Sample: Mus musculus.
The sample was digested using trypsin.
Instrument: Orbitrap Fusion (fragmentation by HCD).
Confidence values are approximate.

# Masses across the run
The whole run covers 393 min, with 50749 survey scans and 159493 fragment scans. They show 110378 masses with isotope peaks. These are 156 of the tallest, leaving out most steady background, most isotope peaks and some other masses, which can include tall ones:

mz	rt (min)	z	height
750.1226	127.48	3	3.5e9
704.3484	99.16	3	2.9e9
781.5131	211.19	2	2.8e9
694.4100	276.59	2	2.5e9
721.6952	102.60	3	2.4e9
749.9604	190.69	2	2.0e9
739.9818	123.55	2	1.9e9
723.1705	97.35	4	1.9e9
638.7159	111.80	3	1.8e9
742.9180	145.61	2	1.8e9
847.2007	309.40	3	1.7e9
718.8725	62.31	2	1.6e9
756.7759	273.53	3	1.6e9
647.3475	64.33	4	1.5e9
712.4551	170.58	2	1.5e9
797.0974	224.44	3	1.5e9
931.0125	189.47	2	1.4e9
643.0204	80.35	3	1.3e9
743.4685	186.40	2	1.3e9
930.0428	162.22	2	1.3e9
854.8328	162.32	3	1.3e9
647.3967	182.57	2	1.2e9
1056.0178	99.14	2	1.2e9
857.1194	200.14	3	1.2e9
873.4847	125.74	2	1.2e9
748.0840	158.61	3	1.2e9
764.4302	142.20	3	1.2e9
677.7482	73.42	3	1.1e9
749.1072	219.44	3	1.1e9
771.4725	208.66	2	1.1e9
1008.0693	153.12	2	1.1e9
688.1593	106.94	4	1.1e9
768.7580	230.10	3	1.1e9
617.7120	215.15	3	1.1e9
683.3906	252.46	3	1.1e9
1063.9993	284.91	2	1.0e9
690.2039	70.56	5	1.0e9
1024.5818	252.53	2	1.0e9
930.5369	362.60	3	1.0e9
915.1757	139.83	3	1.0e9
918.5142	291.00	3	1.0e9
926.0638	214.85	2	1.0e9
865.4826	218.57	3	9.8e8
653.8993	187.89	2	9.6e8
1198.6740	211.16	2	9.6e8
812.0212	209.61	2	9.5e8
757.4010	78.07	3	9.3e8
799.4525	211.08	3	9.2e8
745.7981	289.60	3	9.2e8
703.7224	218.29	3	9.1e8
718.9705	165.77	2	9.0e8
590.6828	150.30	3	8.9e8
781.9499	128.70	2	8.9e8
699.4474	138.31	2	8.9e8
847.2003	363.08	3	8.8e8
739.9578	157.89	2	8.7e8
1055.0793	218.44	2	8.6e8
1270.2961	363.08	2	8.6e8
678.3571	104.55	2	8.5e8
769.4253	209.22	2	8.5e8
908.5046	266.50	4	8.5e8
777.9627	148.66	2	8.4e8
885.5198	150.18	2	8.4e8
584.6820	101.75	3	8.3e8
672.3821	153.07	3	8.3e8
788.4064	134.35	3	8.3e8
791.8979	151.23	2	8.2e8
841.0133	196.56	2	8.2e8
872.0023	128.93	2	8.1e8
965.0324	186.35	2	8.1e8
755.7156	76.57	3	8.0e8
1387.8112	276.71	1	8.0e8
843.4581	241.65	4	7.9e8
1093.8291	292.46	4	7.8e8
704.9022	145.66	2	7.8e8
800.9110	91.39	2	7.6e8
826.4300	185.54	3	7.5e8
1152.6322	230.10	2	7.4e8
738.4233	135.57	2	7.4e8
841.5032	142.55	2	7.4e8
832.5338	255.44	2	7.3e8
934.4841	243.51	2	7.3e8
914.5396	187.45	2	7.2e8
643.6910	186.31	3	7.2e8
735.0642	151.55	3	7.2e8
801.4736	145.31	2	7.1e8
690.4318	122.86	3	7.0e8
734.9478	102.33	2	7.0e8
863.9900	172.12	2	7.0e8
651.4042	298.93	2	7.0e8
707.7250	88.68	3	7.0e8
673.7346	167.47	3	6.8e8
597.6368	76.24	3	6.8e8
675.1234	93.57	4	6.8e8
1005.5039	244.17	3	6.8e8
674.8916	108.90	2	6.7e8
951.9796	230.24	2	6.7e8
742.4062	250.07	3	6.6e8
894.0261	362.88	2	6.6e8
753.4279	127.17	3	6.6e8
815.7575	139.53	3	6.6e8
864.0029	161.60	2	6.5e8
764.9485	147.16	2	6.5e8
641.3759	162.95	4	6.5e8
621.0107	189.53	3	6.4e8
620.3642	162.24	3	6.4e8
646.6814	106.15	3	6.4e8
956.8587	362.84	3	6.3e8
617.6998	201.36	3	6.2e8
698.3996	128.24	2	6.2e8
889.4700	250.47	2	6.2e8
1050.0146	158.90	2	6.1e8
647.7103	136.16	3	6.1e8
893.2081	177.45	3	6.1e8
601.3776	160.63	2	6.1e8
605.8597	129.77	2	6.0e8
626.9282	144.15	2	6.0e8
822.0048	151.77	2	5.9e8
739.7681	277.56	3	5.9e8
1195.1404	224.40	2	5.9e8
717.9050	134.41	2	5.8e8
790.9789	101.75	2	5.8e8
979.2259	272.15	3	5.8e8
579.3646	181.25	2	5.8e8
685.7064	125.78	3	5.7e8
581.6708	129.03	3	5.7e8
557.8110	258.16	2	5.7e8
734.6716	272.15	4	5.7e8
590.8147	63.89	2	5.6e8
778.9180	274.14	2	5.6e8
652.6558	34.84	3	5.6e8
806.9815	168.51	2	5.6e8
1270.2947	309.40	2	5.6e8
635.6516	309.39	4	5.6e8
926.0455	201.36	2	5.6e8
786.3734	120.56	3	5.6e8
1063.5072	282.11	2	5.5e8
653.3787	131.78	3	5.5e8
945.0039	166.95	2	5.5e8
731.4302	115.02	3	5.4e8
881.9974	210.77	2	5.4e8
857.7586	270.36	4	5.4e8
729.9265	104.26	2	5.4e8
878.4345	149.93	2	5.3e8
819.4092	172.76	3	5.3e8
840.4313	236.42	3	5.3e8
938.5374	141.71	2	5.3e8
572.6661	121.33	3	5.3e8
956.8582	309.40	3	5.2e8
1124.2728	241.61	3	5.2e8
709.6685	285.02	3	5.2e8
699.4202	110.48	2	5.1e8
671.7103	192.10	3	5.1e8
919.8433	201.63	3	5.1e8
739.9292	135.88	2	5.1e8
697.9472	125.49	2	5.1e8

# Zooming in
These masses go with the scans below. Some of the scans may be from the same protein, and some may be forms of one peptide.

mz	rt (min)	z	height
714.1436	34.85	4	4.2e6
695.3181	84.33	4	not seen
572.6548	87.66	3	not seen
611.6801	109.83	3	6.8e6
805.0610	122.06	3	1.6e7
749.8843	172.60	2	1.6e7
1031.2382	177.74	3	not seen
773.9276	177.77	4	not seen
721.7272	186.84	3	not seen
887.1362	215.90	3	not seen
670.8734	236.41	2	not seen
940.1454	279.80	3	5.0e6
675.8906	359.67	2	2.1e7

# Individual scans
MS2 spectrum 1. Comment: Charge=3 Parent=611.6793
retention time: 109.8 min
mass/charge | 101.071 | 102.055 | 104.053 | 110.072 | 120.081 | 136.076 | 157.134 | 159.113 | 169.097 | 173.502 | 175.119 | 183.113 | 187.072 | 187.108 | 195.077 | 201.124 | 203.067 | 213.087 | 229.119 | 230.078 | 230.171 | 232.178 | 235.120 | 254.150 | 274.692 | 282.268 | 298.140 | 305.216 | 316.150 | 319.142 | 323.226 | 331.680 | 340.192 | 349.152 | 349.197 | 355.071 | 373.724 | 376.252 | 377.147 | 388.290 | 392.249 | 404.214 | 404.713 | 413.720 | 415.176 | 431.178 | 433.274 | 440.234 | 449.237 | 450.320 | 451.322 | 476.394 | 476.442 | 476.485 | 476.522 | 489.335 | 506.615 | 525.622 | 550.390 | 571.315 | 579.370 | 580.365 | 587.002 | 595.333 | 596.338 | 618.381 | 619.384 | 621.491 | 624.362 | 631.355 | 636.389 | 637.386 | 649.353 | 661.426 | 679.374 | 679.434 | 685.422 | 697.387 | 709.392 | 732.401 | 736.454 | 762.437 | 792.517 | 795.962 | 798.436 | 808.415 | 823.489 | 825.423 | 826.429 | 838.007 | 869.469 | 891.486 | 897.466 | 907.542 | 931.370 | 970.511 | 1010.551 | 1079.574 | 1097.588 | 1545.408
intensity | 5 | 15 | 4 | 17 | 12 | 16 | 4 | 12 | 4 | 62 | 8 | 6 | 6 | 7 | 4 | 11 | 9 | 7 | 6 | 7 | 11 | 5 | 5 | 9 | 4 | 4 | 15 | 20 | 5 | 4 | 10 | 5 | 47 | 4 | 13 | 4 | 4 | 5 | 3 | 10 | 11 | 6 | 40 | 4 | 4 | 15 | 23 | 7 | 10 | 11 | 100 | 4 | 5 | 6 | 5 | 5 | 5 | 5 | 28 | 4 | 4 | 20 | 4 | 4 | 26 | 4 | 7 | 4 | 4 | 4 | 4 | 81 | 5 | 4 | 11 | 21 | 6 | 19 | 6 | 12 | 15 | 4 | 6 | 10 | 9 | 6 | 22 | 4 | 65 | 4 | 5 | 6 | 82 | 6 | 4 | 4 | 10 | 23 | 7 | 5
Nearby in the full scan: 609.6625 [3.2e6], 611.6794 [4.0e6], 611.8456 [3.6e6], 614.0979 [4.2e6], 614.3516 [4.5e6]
Interpretation: [+304.2071]-QYTEAISVGEK[+304.2071]
Posterior probability: 99%
Source protein: CCR4-NOT transcription complex subunit 10 (Cnot10, Q8BH15)
Ion assignments: Q immonium at 101.071; E immonium at 102.055; Y immonium at 136.076; internal SV-CO at 159.113; internal SV-H2O at 169.097; internal IS-H2O at 183.113; internal GE at 187.072; internal SV at 187.108; internal IS at 201.124; cleaved tag at 305.216; b1 at 433.274; y1 at 451.322; y2 at 580.365; b2 at 596.338; y3 at 637.386; b3-H2O at 679.374; b3 at 697.387; y4 at 736.454; a4 at 798.436; b4-H2O at 808.415; y5 at 823.489; b4 at 826.429; a5 at 869.469; b5 at 897.466; b6 at 1010.551; b7-H2O at 1079.574; b7 at 1097.588

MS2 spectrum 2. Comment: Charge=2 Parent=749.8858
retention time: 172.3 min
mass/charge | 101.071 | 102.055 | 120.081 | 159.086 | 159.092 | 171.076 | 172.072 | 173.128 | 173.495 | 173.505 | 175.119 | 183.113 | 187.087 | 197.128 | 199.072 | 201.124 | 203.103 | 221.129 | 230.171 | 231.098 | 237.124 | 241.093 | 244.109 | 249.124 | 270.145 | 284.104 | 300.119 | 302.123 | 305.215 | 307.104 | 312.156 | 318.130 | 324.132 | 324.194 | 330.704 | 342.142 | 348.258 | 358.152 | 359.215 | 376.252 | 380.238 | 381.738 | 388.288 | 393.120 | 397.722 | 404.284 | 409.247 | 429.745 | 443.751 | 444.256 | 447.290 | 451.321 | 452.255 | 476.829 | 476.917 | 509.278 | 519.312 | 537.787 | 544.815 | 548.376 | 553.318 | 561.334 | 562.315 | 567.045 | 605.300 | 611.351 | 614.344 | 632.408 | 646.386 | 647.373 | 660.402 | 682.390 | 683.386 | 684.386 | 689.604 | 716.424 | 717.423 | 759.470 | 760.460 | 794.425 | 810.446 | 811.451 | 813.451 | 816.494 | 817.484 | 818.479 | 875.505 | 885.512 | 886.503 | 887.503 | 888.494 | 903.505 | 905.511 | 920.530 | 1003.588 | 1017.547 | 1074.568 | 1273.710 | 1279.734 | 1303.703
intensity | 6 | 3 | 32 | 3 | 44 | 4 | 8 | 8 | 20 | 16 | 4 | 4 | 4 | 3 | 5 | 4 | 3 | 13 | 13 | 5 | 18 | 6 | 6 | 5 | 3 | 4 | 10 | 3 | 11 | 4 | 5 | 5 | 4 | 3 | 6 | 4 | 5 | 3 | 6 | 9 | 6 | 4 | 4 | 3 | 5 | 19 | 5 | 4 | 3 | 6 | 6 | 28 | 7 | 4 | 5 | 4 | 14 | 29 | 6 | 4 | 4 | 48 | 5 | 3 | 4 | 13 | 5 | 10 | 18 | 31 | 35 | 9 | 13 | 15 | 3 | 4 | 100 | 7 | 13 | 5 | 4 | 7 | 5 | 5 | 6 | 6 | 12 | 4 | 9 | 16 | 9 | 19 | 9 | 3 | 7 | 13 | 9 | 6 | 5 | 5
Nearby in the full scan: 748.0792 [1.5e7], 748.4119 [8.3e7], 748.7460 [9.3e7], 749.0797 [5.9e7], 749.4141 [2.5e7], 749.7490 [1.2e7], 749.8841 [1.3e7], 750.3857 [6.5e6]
Interpretation: [+304.2071]-AANVGWNGSTFA
Posterior probability: 99%
Source protein: Macrophage migration inhibitory factor (Mif, P34884)
Ion assignments: F immonium at 120.081; W immonium at 159.092; y2 at 237.124; cleaved tag at 305.215; a1 at 348.258; internal GWN at 358.152; b1 at 376.252; b2 at 447.290; b3 at 561.334; a4 at 632.408; b4 at 660.402; b5 at 717.423; a6 at 875.505; b6 at 903.505; b7 at 1017.547; b8 at 1074.568

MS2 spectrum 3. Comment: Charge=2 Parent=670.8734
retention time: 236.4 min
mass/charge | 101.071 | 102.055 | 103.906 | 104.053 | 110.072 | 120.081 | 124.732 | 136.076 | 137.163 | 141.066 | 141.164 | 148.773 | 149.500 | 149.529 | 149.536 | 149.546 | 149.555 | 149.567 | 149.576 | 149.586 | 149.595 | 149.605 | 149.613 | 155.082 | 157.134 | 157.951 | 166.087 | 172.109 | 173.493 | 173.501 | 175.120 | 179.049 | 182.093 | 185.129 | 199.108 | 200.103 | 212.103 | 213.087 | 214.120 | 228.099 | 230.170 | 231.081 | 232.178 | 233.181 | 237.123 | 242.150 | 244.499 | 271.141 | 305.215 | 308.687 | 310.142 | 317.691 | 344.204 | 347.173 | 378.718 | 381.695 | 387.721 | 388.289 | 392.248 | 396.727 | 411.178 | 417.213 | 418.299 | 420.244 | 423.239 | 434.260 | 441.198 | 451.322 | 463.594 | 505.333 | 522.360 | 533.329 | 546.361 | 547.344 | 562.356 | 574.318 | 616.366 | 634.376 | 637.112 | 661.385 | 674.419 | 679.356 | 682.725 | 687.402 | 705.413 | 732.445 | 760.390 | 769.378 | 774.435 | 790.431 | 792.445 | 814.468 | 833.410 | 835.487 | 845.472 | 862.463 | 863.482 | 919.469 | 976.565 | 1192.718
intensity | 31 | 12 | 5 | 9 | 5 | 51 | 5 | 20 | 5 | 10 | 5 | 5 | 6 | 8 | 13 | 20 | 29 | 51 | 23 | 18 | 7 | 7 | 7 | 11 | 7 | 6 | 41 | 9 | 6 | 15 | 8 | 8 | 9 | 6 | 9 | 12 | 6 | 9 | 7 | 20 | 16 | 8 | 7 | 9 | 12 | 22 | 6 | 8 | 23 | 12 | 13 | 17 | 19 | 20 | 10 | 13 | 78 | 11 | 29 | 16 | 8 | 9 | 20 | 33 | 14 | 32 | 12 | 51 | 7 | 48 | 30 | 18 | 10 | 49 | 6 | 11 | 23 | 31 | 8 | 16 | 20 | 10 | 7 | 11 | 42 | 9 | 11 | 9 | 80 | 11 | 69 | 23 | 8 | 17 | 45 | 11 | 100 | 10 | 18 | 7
Interpretation: [+304.2071]-ELSASALQAF
Posterior probability: 99%
Source protein: CCR4-NOT transcription complex subunit 10 (Cnot10, Q8BH15)
Ion assignments: Q immonium at 101.071; E immonium at 102.055; F immonium at 120.081; y1 at 166.087; y2 at 237.123; cleaved tag at 305.215; y3-H2O at 347.173; b1 at 434.260; b2 at 547.344; b3-H2O at 616.366; b3 at 634.376; b4-H2O at 687.402; b4 at 705.413; b5-H2O at 774.435; b5 at 792.445; a6 at 835.487; b6-H2O at 845.472; b6 at 863.482; b7 at 976.565

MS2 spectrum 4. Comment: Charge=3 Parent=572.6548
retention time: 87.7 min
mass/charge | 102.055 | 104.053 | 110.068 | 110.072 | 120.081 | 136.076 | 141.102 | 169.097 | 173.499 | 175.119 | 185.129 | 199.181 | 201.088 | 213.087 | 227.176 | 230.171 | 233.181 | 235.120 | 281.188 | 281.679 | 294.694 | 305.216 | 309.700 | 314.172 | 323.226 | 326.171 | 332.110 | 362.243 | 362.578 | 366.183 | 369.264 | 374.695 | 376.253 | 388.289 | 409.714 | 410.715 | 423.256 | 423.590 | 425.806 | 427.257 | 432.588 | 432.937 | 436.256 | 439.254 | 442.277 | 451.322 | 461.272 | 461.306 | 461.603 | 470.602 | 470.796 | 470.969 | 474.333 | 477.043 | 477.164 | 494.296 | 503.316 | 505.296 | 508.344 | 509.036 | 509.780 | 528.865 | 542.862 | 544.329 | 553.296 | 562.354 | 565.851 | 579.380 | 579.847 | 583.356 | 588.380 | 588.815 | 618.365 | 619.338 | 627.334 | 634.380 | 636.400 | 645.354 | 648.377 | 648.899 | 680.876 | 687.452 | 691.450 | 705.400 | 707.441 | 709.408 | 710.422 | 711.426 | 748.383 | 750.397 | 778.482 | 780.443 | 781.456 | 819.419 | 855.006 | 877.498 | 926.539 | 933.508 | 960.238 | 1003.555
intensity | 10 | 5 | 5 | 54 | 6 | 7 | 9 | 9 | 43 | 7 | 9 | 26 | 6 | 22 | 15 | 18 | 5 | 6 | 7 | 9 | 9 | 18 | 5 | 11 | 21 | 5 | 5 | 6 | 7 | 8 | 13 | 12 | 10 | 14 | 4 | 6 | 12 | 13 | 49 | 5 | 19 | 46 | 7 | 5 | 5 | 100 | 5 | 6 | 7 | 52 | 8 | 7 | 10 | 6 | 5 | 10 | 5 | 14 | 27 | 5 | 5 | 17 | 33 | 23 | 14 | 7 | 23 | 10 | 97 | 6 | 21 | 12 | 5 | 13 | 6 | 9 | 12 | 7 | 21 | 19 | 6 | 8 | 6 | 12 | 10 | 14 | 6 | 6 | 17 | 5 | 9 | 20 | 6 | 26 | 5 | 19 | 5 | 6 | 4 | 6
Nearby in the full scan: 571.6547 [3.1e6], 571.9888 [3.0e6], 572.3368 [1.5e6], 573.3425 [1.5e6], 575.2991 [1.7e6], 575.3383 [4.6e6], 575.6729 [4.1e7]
Interpretation: ILEALASSEDVHK[+304.2071]
Posterior probability: 99%
Source protein: Leucyl-cystinyl aminopeptidase (Lnpep, Q8C129)
Ion assignments: E immonium at 102.055; H immonium at 110.072; a2 at 199.181; b2 at 227.176; y2²⁺ at 294.694; cleaved tag at 305.216; b4 at 427.257; y1 at 451.322; y6²⁺ at 509.780; y7²⁺ at 553.296; y2 at 588.380; y8²⁺ at 588.815; y9²⁺ at 645.354; y10²⁺ at 680.876; y3 at 687.452

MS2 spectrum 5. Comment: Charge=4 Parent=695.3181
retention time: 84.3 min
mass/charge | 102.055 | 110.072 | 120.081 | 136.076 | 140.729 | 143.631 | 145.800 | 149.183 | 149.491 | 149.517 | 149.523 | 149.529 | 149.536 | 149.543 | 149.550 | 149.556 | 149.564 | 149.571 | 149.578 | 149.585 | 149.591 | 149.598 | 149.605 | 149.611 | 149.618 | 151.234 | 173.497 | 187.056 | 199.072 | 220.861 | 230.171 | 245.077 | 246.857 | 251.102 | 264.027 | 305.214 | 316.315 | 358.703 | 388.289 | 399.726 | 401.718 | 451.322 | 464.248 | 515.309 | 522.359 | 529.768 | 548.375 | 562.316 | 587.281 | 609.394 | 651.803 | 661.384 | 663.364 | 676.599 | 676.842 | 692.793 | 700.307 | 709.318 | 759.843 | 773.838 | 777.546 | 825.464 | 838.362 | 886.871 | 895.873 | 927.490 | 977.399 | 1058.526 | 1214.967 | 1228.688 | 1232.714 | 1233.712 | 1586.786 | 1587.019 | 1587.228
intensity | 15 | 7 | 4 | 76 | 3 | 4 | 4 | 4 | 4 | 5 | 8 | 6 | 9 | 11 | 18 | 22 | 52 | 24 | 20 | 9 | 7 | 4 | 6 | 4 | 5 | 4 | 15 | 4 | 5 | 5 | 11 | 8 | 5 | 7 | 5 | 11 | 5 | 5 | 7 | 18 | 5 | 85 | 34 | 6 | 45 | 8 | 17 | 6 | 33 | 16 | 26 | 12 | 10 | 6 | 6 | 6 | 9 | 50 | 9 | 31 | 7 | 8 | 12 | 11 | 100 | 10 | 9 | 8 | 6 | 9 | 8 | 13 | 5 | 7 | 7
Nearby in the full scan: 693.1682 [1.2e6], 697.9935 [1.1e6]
Interpretation: [+304.2071]-GLGEHEMDEDEEDYESSAK[+304.2071]
Posterior probability: 99%
Source protein: Leucyl-cystinyl aminopeptidase (Lnpep, Q8C129)
Ion assignments: E immonium at 102.055; H immonium at 110.072; Y immonium at 136.076; internal DE at 245.077; cleaved tag at 305.214; b5²⁺ at 399.726; y1 at 451.322; b6²⁺ at 464.248; y2 at 522.359; b7²⁺ at 529.768; b8²⁺ at 587.281; y3 at 609.394; b9²⁺ at 651.803; b4 at 661.384; b10-H2O²⁺ at 700.307; b10²⁺ at 709.318; b11²⁺ at 773.838; y5 at 825.464; b12²⁺ at 838.362; b13-H2O²⁺ at 886.871; b13²⁺ at 895.873; b6 at 927.490; b14²⁺ at 977.399; b7 at 1058.526

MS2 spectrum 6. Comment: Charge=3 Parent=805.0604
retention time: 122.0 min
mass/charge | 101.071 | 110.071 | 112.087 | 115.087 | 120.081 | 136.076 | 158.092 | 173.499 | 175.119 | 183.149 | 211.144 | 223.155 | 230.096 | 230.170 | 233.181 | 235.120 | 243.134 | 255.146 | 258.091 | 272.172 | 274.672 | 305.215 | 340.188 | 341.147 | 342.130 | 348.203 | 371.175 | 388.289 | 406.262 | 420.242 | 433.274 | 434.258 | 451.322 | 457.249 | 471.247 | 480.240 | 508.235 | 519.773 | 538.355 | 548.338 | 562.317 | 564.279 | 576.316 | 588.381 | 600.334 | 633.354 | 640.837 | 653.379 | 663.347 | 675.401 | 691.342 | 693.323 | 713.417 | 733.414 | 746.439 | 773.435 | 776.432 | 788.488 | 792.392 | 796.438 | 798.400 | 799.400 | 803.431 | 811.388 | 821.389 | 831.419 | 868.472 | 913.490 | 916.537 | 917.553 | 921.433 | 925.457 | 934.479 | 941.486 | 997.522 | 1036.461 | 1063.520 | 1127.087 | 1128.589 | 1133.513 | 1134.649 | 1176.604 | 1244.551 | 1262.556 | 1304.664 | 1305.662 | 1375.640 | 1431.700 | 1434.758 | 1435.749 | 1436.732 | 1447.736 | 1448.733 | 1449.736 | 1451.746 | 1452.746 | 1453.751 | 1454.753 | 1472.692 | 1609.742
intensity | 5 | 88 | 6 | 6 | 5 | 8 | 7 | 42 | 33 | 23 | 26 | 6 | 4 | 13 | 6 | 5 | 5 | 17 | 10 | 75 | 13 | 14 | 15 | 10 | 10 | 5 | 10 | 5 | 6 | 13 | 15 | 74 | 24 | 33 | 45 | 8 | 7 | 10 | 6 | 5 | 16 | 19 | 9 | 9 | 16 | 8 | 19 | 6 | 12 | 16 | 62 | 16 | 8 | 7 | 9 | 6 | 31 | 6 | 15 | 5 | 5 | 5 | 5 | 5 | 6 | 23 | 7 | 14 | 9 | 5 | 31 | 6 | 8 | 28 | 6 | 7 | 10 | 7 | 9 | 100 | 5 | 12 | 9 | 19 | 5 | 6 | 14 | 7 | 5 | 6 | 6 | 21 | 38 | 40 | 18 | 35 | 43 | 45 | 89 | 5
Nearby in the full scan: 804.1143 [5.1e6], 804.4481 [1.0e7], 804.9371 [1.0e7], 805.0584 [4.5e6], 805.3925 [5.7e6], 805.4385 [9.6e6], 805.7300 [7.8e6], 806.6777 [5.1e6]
Interpretation: [+304.2071]-EPC[+57.0215]LHPLEPDEVEYEPR
Posterior probability: 99%
Source protein: Leucyl-cystinyl aminopeptidase (Lnpep, Q8C129)
Ion assignments: H immonium at 110.071; R-NH3 immonium at 112.087; Y immonium at 136.076; y1-NH3 at 158.092; y1 at 175.119; internal PL-CO at 183.149; internal PL at 211.144; internal PC[+57.0215]-CO at 230.096; internal HP at 235.120; internal LE at 243.134; y2-NH3 at 255.146; internal PC[+57.0215] at 258.091; y2 at 272.172; cleaved tag at 305.215; internal PLE at 340.188; internal EPD at 342.130; internal LHP at 348.203; internal PC[+57.0215]L at 371.175; a1 at 406.262; b1 at 434.258; b5²⁺ at 471.247; internal PC[+57.0215]LH at 508.235; b6²⁺ at 519.773; y4 at 564.279; b7²⁺ at 576.316; b8²⁺ at 640.837; a3 at 663.347; b3 at 691.342; y5 at 693.323; y6 at 792.392; a5 at 913.490; y7 at 921.433; b13²⁺ at 925.457; b5 at 941.486; y8 at 1036.461; y9 at 1133.513; y10-H2O at 1244.551; y10 at 1262.556; y11 at 1375.640; y12 at 1472.692; y13 at 1609.742

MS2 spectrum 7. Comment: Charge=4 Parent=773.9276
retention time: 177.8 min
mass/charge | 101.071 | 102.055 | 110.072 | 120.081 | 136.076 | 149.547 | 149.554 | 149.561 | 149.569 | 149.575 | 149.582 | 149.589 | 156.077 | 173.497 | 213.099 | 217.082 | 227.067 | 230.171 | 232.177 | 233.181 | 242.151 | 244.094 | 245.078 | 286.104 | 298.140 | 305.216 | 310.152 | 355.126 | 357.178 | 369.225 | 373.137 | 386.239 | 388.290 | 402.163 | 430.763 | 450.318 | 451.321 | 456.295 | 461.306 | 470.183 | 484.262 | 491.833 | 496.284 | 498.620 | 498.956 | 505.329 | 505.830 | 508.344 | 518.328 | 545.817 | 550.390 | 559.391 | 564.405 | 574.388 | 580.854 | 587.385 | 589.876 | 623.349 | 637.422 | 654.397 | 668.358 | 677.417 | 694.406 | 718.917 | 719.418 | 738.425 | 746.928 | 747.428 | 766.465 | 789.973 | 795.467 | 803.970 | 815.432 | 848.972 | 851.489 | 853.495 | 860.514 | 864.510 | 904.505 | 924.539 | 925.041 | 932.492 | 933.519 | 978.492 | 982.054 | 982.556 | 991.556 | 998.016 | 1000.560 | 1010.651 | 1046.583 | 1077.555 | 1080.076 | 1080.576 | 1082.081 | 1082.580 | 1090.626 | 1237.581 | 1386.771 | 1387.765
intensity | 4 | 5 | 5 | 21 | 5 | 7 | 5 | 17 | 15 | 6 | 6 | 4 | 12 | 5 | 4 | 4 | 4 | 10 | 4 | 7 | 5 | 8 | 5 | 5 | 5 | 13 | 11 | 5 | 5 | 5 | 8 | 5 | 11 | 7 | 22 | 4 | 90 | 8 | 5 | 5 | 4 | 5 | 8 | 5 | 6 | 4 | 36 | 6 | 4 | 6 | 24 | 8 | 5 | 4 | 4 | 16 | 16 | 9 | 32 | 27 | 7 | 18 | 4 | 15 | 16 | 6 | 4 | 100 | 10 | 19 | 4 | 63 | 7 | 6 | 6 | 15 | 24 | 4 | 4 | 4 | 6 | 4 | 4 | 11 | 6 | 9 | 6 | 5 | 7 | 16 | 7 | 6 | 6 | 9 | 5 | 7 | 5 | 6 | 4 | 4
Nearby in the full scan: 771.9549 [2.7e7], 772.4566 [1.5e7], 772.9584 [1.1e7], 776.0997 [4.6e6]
Interpretation: [+304.2071]-K[+304.2071]SSVPAEEGLIQDEFSESVK[+304.2071] via the M+1 peak
Posterior probability: 98%
Source protein: Leucyl-cystinyl aminopeptidase (Lnpep, Q8C129)
Ion assignments: Q immonium at 101.071; E immonium at 102.055; F immonium at 120.081; internal SE at 217.082; internal DE-H2O at 227.067; internal IQ at 242.151; internal QD at 244.094; internal DE at 245.078; internal PAE at 298.140; cleaved tag at 305.216; internal QDE-H2O at 355.126; internal IQD at 357.178; internal QDE at 373.137; y1 at 451.321; b3²⁺ at 456.295; b4²⁺ at 505.830; y2 at 550.390; b6²⁺ at 589.876; y3 at 637.422; b7²⁺ at 654.397; b8²⁺ at 718.917; b8²⁺ iso1 at 719.418; b9-H2O²⁺ at 738.425; b9²⁺ at 747.428; y4 at 766.465; b10²⁺ at 803.970; y5 at 853.495; b11²⁺ at 860.514; b12²⁺ at 924.539; b12²⁺ iso1 at 925.041; b13²⁺ at 982.054; y6-H2O at 982.556; y6 at 1000.560; b4 at 1010.651; b14²⁺ at 1046.583

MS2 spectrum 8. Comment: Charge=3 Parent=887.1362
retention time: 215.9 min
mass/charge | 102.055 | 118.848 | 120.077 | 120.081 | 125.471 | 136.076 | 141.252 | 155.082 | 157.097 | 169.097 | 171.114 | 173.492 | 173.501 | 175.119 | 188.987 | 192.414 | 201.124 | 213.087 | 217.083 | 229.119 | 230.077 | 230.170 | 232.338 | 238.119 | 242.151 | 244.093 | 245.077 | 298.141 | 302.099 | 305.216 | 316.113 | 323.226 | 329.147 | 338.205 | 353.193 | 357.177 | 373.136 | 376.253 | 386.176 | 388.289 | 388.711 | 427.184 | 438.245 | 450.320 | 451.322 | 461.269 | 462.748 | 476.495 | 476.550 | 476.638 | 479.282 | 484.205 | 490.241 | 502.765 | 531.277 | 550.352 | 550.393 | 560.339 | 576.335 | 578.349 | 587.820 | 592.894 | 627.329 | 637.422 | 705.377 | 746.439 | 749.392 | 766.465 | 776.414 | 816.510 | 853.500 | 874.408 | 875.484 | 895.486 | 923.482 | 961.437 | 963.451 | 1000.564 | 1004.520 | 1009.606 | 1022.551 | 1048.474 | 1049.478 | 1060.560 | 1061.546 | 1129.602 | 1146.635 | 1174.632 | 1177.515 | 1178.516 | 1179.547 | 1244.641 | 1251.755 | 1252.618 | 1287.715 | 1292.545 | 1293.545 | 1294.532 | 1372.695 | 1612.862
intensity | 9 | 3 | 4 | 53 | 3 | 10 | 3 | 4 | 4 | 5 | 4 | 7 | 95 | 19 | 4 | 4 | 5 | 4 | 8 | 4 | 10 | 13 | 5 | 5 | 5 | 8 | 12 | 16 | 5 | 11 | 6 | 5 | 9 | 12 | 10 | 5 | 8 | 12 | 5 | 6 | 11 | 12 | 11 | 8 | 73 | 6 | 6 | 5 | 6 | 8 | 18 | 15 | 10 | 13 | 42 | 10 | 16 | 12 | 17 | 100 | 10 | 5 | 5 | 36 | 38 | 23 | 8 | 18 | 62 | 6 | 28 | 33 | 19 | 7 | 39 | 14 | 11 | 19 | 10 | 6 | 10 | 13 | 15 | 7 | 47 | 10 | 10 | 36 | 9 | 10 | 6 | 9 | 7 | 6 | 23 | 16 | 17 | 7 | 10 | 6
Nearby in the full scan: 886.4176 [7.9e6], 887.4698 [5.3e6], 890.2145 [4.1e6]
Interpretation: [+304.2071]-SSVPAEEGLIQDEFSESVK[+304.2071]
Posterior probability: 99%
Source protein: Leucyl-cystinyl aminopeptidase (Lnpep, Q8C129)
Ion assignments: E immonium at 102.055; F immonium at 120.081; internal PAE at 298.141; cleaved tag at 305.216; internal EEG at 316.113; internal IQD at 357.177; internal QDE at 373.136; internal PAEE at 427.184; y1 at 451.322; b2-H2O at 461.269; b2 at 479.282; internal PAEEG at 484.205; a3 at 550.352; y2 at 550.393; b3-H2O at 560.339; b3 at 578.349; y3 at 637.422; b5 at 746.439; y4 at 766.465; y5 at 853.500; b6 at 875.484; y6 at 1000.564; b7 at 1004.520; b8 at 1061.546; y7 at 1129.602; a9 at 1146.635; b9 at 1174.632; y8 at 1244.641; b10 at 1287.715; y9 at 1372.695

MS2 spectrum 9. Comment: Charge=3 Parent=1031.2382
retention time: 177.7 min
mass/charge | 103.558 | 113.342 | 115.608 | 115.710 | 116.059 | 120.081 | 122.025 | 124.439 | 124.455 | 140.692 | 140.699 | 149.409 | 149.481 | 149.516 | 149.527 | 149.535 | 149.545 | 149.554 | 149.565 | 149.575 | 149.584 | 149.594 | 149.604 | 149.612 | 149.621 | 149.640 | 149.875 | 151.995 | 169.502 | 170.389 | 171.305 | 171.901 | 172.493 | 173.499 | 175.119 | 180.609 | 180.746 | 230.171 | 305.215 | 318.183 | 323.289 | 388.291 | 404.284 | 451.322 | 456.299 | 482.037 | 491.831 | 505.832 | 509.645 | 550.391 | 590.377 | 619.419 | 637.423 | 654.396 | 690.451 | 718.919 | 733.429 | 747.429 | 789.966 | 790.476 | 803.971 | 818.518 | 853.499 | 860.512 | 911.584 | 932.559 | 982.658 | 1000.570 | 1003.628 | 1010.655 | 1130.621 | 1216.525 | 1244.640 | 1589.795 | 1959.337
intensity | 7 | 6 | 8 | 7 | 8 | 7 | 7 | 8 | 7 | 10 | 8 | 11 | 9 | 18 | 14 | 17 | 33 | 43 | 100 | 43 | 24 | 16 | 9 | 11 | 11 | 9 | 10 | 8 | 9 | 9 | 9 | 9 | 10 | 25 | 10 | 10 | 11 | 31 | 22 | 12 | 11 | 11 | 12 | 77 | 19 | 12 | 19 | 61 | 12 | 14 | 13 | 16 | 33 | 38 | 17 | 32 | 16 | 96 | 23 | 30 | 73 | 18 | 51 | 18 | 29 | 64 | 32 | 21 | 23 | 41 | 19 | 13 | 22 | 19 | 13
Compared with scan 8, the neutral mass is about 432.31 Da heavier. The peaks in common include scan 8's y1, y2, y3, y5, y6 and y8. Shifted by that mass: that scan's b2 to 911.584 (b3 here), b3 to 1010.655 (b4 here).
Interpretation: [+304.2071]-K[+304.2071]SSVPAEEGLIQDEFSESVK[+304.2071]
Posterior probability: 99%
Source protein: Leucyl-cystinyl aminopeptidase (Lnpep, Q8C129)
Ion assignments: F immonium at 120.081; cleaved tag at 305.215; y1 at 451.322; b3²⁺ at 456.299; b4²⁺ at 505.832; y2 at 550.391; y3 at 637.423; b7²⁺ at 654.396; b8²⁺ at 718.919; b9²⁺ at 747.429; b10²⁺ at 803.971; y5 at 853.499; b11²⁺ at 860.512; b3 at 911.584; a4 at 982.658; y6 at 1000.570; b4 at 1010.655; y8 at 1244.640

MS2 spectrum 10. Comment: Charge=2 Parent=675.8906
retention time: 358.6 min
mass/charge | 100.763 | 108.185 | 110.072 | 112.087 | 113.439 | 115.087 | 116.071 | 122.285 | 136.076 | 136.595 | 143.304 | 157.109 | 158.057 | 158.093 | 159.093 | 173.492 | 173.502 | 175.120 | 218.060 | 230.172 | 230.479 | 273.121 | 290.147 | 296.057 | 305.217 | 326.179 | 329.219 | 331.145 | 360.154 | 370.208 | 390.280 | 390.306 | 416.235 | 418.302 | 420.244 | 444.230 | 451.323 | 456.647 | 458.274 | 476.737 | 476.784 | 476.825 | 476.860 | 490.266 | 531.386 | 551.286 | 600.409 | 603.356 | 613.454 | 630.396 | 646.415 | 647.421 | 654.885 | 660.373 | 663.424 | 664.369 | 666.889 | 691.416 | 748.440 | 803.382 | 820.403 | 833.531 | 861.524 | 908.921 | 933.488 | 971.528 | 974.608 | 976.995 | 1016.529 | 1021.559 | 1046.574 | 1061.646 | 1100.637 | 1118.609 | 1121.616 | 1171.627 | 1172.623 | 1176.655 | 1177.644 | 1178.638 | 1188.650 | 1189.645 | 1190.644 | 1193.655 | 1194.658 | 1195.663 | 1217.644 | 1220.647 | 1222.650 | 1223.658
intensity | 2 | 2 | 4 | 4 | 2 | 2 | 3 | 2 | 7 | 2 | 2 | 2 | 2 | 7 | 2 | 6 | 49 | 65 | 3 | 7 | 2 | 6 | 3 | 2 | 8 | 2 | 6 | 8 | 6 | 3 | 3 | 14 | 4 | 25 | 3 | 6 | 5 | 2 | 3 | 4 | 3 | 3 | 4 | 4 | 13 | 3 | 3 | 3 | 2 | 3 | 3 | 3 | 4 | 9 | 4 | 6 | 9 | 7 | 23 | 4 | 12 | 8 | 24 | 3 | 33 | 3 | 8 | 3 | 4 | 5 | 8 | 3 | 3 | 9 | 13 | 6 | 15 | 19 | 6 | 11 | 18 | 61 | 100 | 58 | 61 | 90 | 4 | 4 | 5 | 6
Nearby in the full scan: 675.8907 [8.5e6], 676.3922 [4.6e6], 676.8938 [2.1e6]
Interpretation: [+304.2071]-LLC[+57.0215]GLLSDR
Posterior probability: 99%
Source protein: Macrophage migration inhibitory factor (Mif, P34884)
Ion assignments: R-NH3 immonium at 112.087; y1-H2O at 157.109; y1-NH3 at 158.093; y1 at 175.120; y2-NH3 at 273.121; y2 at 290.147; cleaved tag at 305.217; internal LC[+57.0215]G at 331.145; y3-NH3 at 360.154; a1 at 390.306; b1 at 418.302; internal LC[+57.0215]GL at 444.230; y4 at 490.266; b2 at 531.386; y5 at 603.356; y6 at 660.373; a3 at 663.424; p-H2O²⁺ at 666.889; b3 at 691.416; b4 at 748.440; y7-NH3 at 803.382; y7 at 820.403; a5 at 833.531; b5 at 861.524; y8 at 933.488; b6 at 974.608; b7 at 1061.646

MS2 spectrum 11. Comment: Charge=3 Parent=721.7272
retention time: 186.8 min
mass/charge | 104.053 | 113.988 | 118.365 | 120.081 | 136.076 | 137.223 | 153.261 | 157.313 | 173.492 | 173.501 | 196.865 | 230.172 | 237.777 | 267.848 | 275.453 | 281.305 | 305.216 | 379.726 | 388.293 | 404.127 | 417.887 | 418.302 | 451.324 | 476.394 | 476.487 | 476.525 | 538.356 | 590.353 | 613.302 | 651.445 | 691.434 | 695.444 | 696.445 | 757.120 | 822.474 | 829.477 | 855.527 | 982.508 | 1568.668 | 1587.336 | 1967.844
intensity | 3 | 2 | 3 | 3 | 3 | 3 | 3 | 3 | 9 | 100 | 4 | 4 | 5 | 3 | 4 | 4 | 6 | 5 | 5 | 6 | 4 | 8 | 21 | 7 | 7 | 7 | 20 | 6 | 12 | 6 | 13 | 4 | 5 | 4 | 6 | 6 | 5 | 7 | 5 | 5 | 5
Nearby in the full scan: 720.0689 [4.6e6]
Interpretation: [+304.2071]-LTTAMC[+57.0215]NEVTSLSK[+304.2071]
Posterior probability: 99%
Source protein: Protein Noxp20 (Fam114a1, Q9D281)
Ion assignments: M immonium at 104.053; cleaved tag at 305.216; internal C[+57.0215]NE at 404.127; b1 at 418.302; y1 at 451.324; y2 at 538.356; y3 at 651.445; b4 at 691.434; b5 at 822.474; b6 at 982.508

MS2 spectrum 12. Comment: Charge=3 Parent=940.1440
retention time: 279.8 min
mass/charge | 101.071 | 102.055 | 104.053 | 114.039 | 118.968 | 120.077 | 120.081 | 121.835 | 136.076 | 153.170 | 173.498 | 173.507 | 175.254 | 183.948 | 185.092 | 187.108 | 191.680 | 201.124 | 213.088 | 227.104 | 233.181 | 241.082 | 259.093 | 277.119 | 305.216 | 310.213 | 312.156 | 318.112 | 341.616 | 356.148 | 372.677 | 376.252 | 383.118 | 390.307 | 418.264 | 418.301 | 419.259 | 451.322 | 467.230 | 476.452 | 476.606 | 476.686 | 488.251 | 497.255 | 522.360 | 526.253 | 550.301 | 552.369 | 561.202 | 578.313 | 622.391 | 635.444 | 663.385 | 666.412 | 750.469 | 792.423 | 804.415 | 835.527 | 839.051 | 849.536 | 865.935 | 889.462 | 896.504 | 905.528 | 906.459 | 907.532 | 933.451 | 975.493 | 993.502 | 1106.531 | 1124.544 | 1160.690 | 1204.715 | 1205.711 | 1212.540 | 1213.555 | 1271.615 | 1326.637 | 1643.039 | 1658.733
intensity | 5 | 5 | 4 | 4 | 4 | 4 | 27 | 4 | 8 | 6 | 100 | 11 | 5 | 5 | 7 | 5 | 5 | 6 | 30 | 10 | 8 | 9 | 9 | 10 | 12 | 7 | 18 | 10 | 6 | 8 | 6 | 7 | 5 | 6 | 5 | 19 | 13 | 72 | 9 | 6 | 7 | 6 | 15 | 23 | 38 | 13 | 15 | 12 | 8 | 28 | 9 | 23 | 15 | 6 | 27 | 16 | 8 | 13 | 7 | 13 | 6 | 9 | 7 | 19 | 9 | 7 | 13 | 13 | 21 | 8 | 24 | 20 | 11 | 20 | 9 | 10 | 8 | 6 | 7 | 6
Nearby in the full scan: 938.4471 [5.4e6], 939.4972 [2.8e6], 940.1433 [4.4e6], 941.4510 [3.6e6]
Interpretation: [+304.2071]-NMIENSMFEEEPDVVDLAK[+304.2071]
Posterior probability: 99%
Source protein: Leucyl-cystinyl aminopeptidase (Lnpep, Q8C129)
Ion assignments: E immonium at 102.055; M immonium at 104.053; F immonium at 120.081; cleaved tag at 305.216; internal PDV at 312.156; internal EEP at 356.148; b1 at 419.259; y1 at 451.322; y2 at 522.360; internal PDVVD at 526.253; b2 at 550.301; y3 at 635.444; b3 at 663.385; y4 at 750.469; b4 at 792.423; y5 at 849.536; b6-H2O at 975.493; b6 at 993.502; b7-H2O at 1106.531; b7 at 1124.544; y8 at 1160.690; b8 at 1271.615; b11 at 1658.733

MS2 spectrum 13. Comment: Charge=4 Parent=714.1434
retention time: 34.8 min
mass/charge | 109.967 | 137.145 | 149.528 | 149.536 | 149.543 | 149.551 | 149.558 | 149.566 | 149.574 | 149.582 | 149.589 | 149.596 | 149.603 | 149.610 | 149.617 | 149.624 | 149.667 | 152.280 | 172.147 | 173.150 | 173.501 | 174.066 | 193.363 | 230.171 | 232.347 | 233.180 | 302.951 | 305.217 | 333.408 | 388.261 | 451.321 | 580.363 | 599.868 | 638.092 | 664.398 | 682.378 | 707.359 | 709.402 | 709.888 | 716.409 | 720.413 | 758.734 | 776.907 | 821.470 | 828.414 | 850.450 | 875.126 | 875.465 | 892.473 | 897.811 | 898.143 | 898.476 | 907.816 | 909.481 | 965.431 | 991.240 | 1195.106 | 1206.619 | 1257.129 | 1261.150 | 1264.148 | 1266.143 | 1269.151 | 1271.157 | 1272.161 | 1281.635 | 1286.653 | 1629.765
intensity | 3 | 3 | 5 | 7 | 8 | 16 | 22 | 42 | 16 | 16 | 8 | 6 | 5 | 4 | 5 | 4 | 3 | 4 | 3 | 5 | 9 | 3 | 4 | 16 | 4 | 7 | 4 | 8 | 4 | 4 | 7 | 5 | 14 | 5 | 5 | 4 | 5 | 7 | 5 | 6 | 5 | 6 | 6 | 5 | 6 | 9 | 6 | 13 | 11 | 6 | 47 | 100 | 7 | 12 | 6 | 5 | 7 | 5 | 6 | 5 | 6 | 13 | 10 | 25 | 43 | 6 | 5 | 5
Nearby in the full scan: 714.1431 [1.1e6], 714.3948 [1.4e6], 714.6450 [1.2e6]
Interpretation: [+304.2071]-GSEEEEK[+304.2071]EEGK[+304.2071]EEK[+304.2071]
Posterior probability: 90%
Source protein: Protein Noxp20 (Fam114a1, Q9D281)
Ion assignments: cleaved tag at 305.217; y1 at 451.321; y2 at 580.363; y5²⁺ at 599.868; y6²⁺ at 664.398; b4 at 707.359; y3 at 709.402; p-NH3⁴⁺ at 709.888; y10³⁺ at 716.409; b12³⁺ at 758.734; b9²⁺ at 828.414; b6 at 965.431

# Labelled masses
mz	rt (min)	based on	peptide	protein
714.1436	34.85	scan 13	[+304.2071]-GSEEEEK[+304.2071]EEGK[+304.2071]EEK[+304.2071]	Fam114a1
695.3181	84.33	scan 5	[+304.2071]-GLGEHEMDEDEEDYESSAK[+304.2071]	Lnpep
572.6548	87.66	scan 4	ILEALASSEDVHK[+304.2071]	Lnpep
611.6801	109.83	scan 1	[+304.2071]-QYTEAISVGEK[+304.2071]	Cnot10
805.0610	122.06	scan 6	[+304.2071]-EPC[+57.0215]LHPLEPDEVEYEPR	Lnpep
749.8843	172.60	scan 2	[+304.2071]-AANVGWNGSTFA	Mif
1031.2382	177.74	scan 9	[+304.2071]-K[+304.2071]SSVPAEEGLIQDEFSESVK[+304.2071]	Lnpep
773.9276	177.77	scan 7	[+304.2071]-K[+304.2071]SSVPAEEGLIQDEFSESVK[+304.2071] via the M+1 peak	Lnpep
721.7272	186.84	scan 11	[+304.2071]-LTTAMC[+57.0215]NEVTSLSK[+304.2071]	Fam114a1
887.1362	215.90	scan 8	[+304.2071]-SSVPAEEGLIQDEFSESVK[+304.2071]	Lnpep
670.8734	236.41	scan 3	[+304.2071]-ELSASALQAF	Cnot10
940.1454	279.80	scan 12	[+304.2071]-NMIENSMFEEEPDVVDLAK[+304.2071]	Lnpep
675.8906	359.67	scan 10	[+304.2071]-LLC[+57.0215]GLLSDR	Mif

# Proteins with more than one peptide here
- Scans 1 and 3: 2 peptides of CCR4-NOT transcription complex subunit 10 (Cnot10, Q8BH15). These scans cover residues 29-38 and 125-135 of its 744 residues.
- Scans 2 and 10: 2 peptides of Macrophage migration inhibitory factor (Mif, P34884). These scans cover residues 79-87 and 104-115 of its 115 residues.
- Scans 4, 5, 6, 7, 8, 9 and 12: 6 peptides of Leucyl-cystinyl aminopeptidase (Lnpep, Q8C129). These scans cover residues 14-49, 57-75, 334-353 and 893-905 of its 1025 residues.
- Scans 11 and 13: 2 peptides of Protein Noxp20 (Fam114a1, Q9D281). These scans cover residues 411-424 and 490-503 of its 569 residues.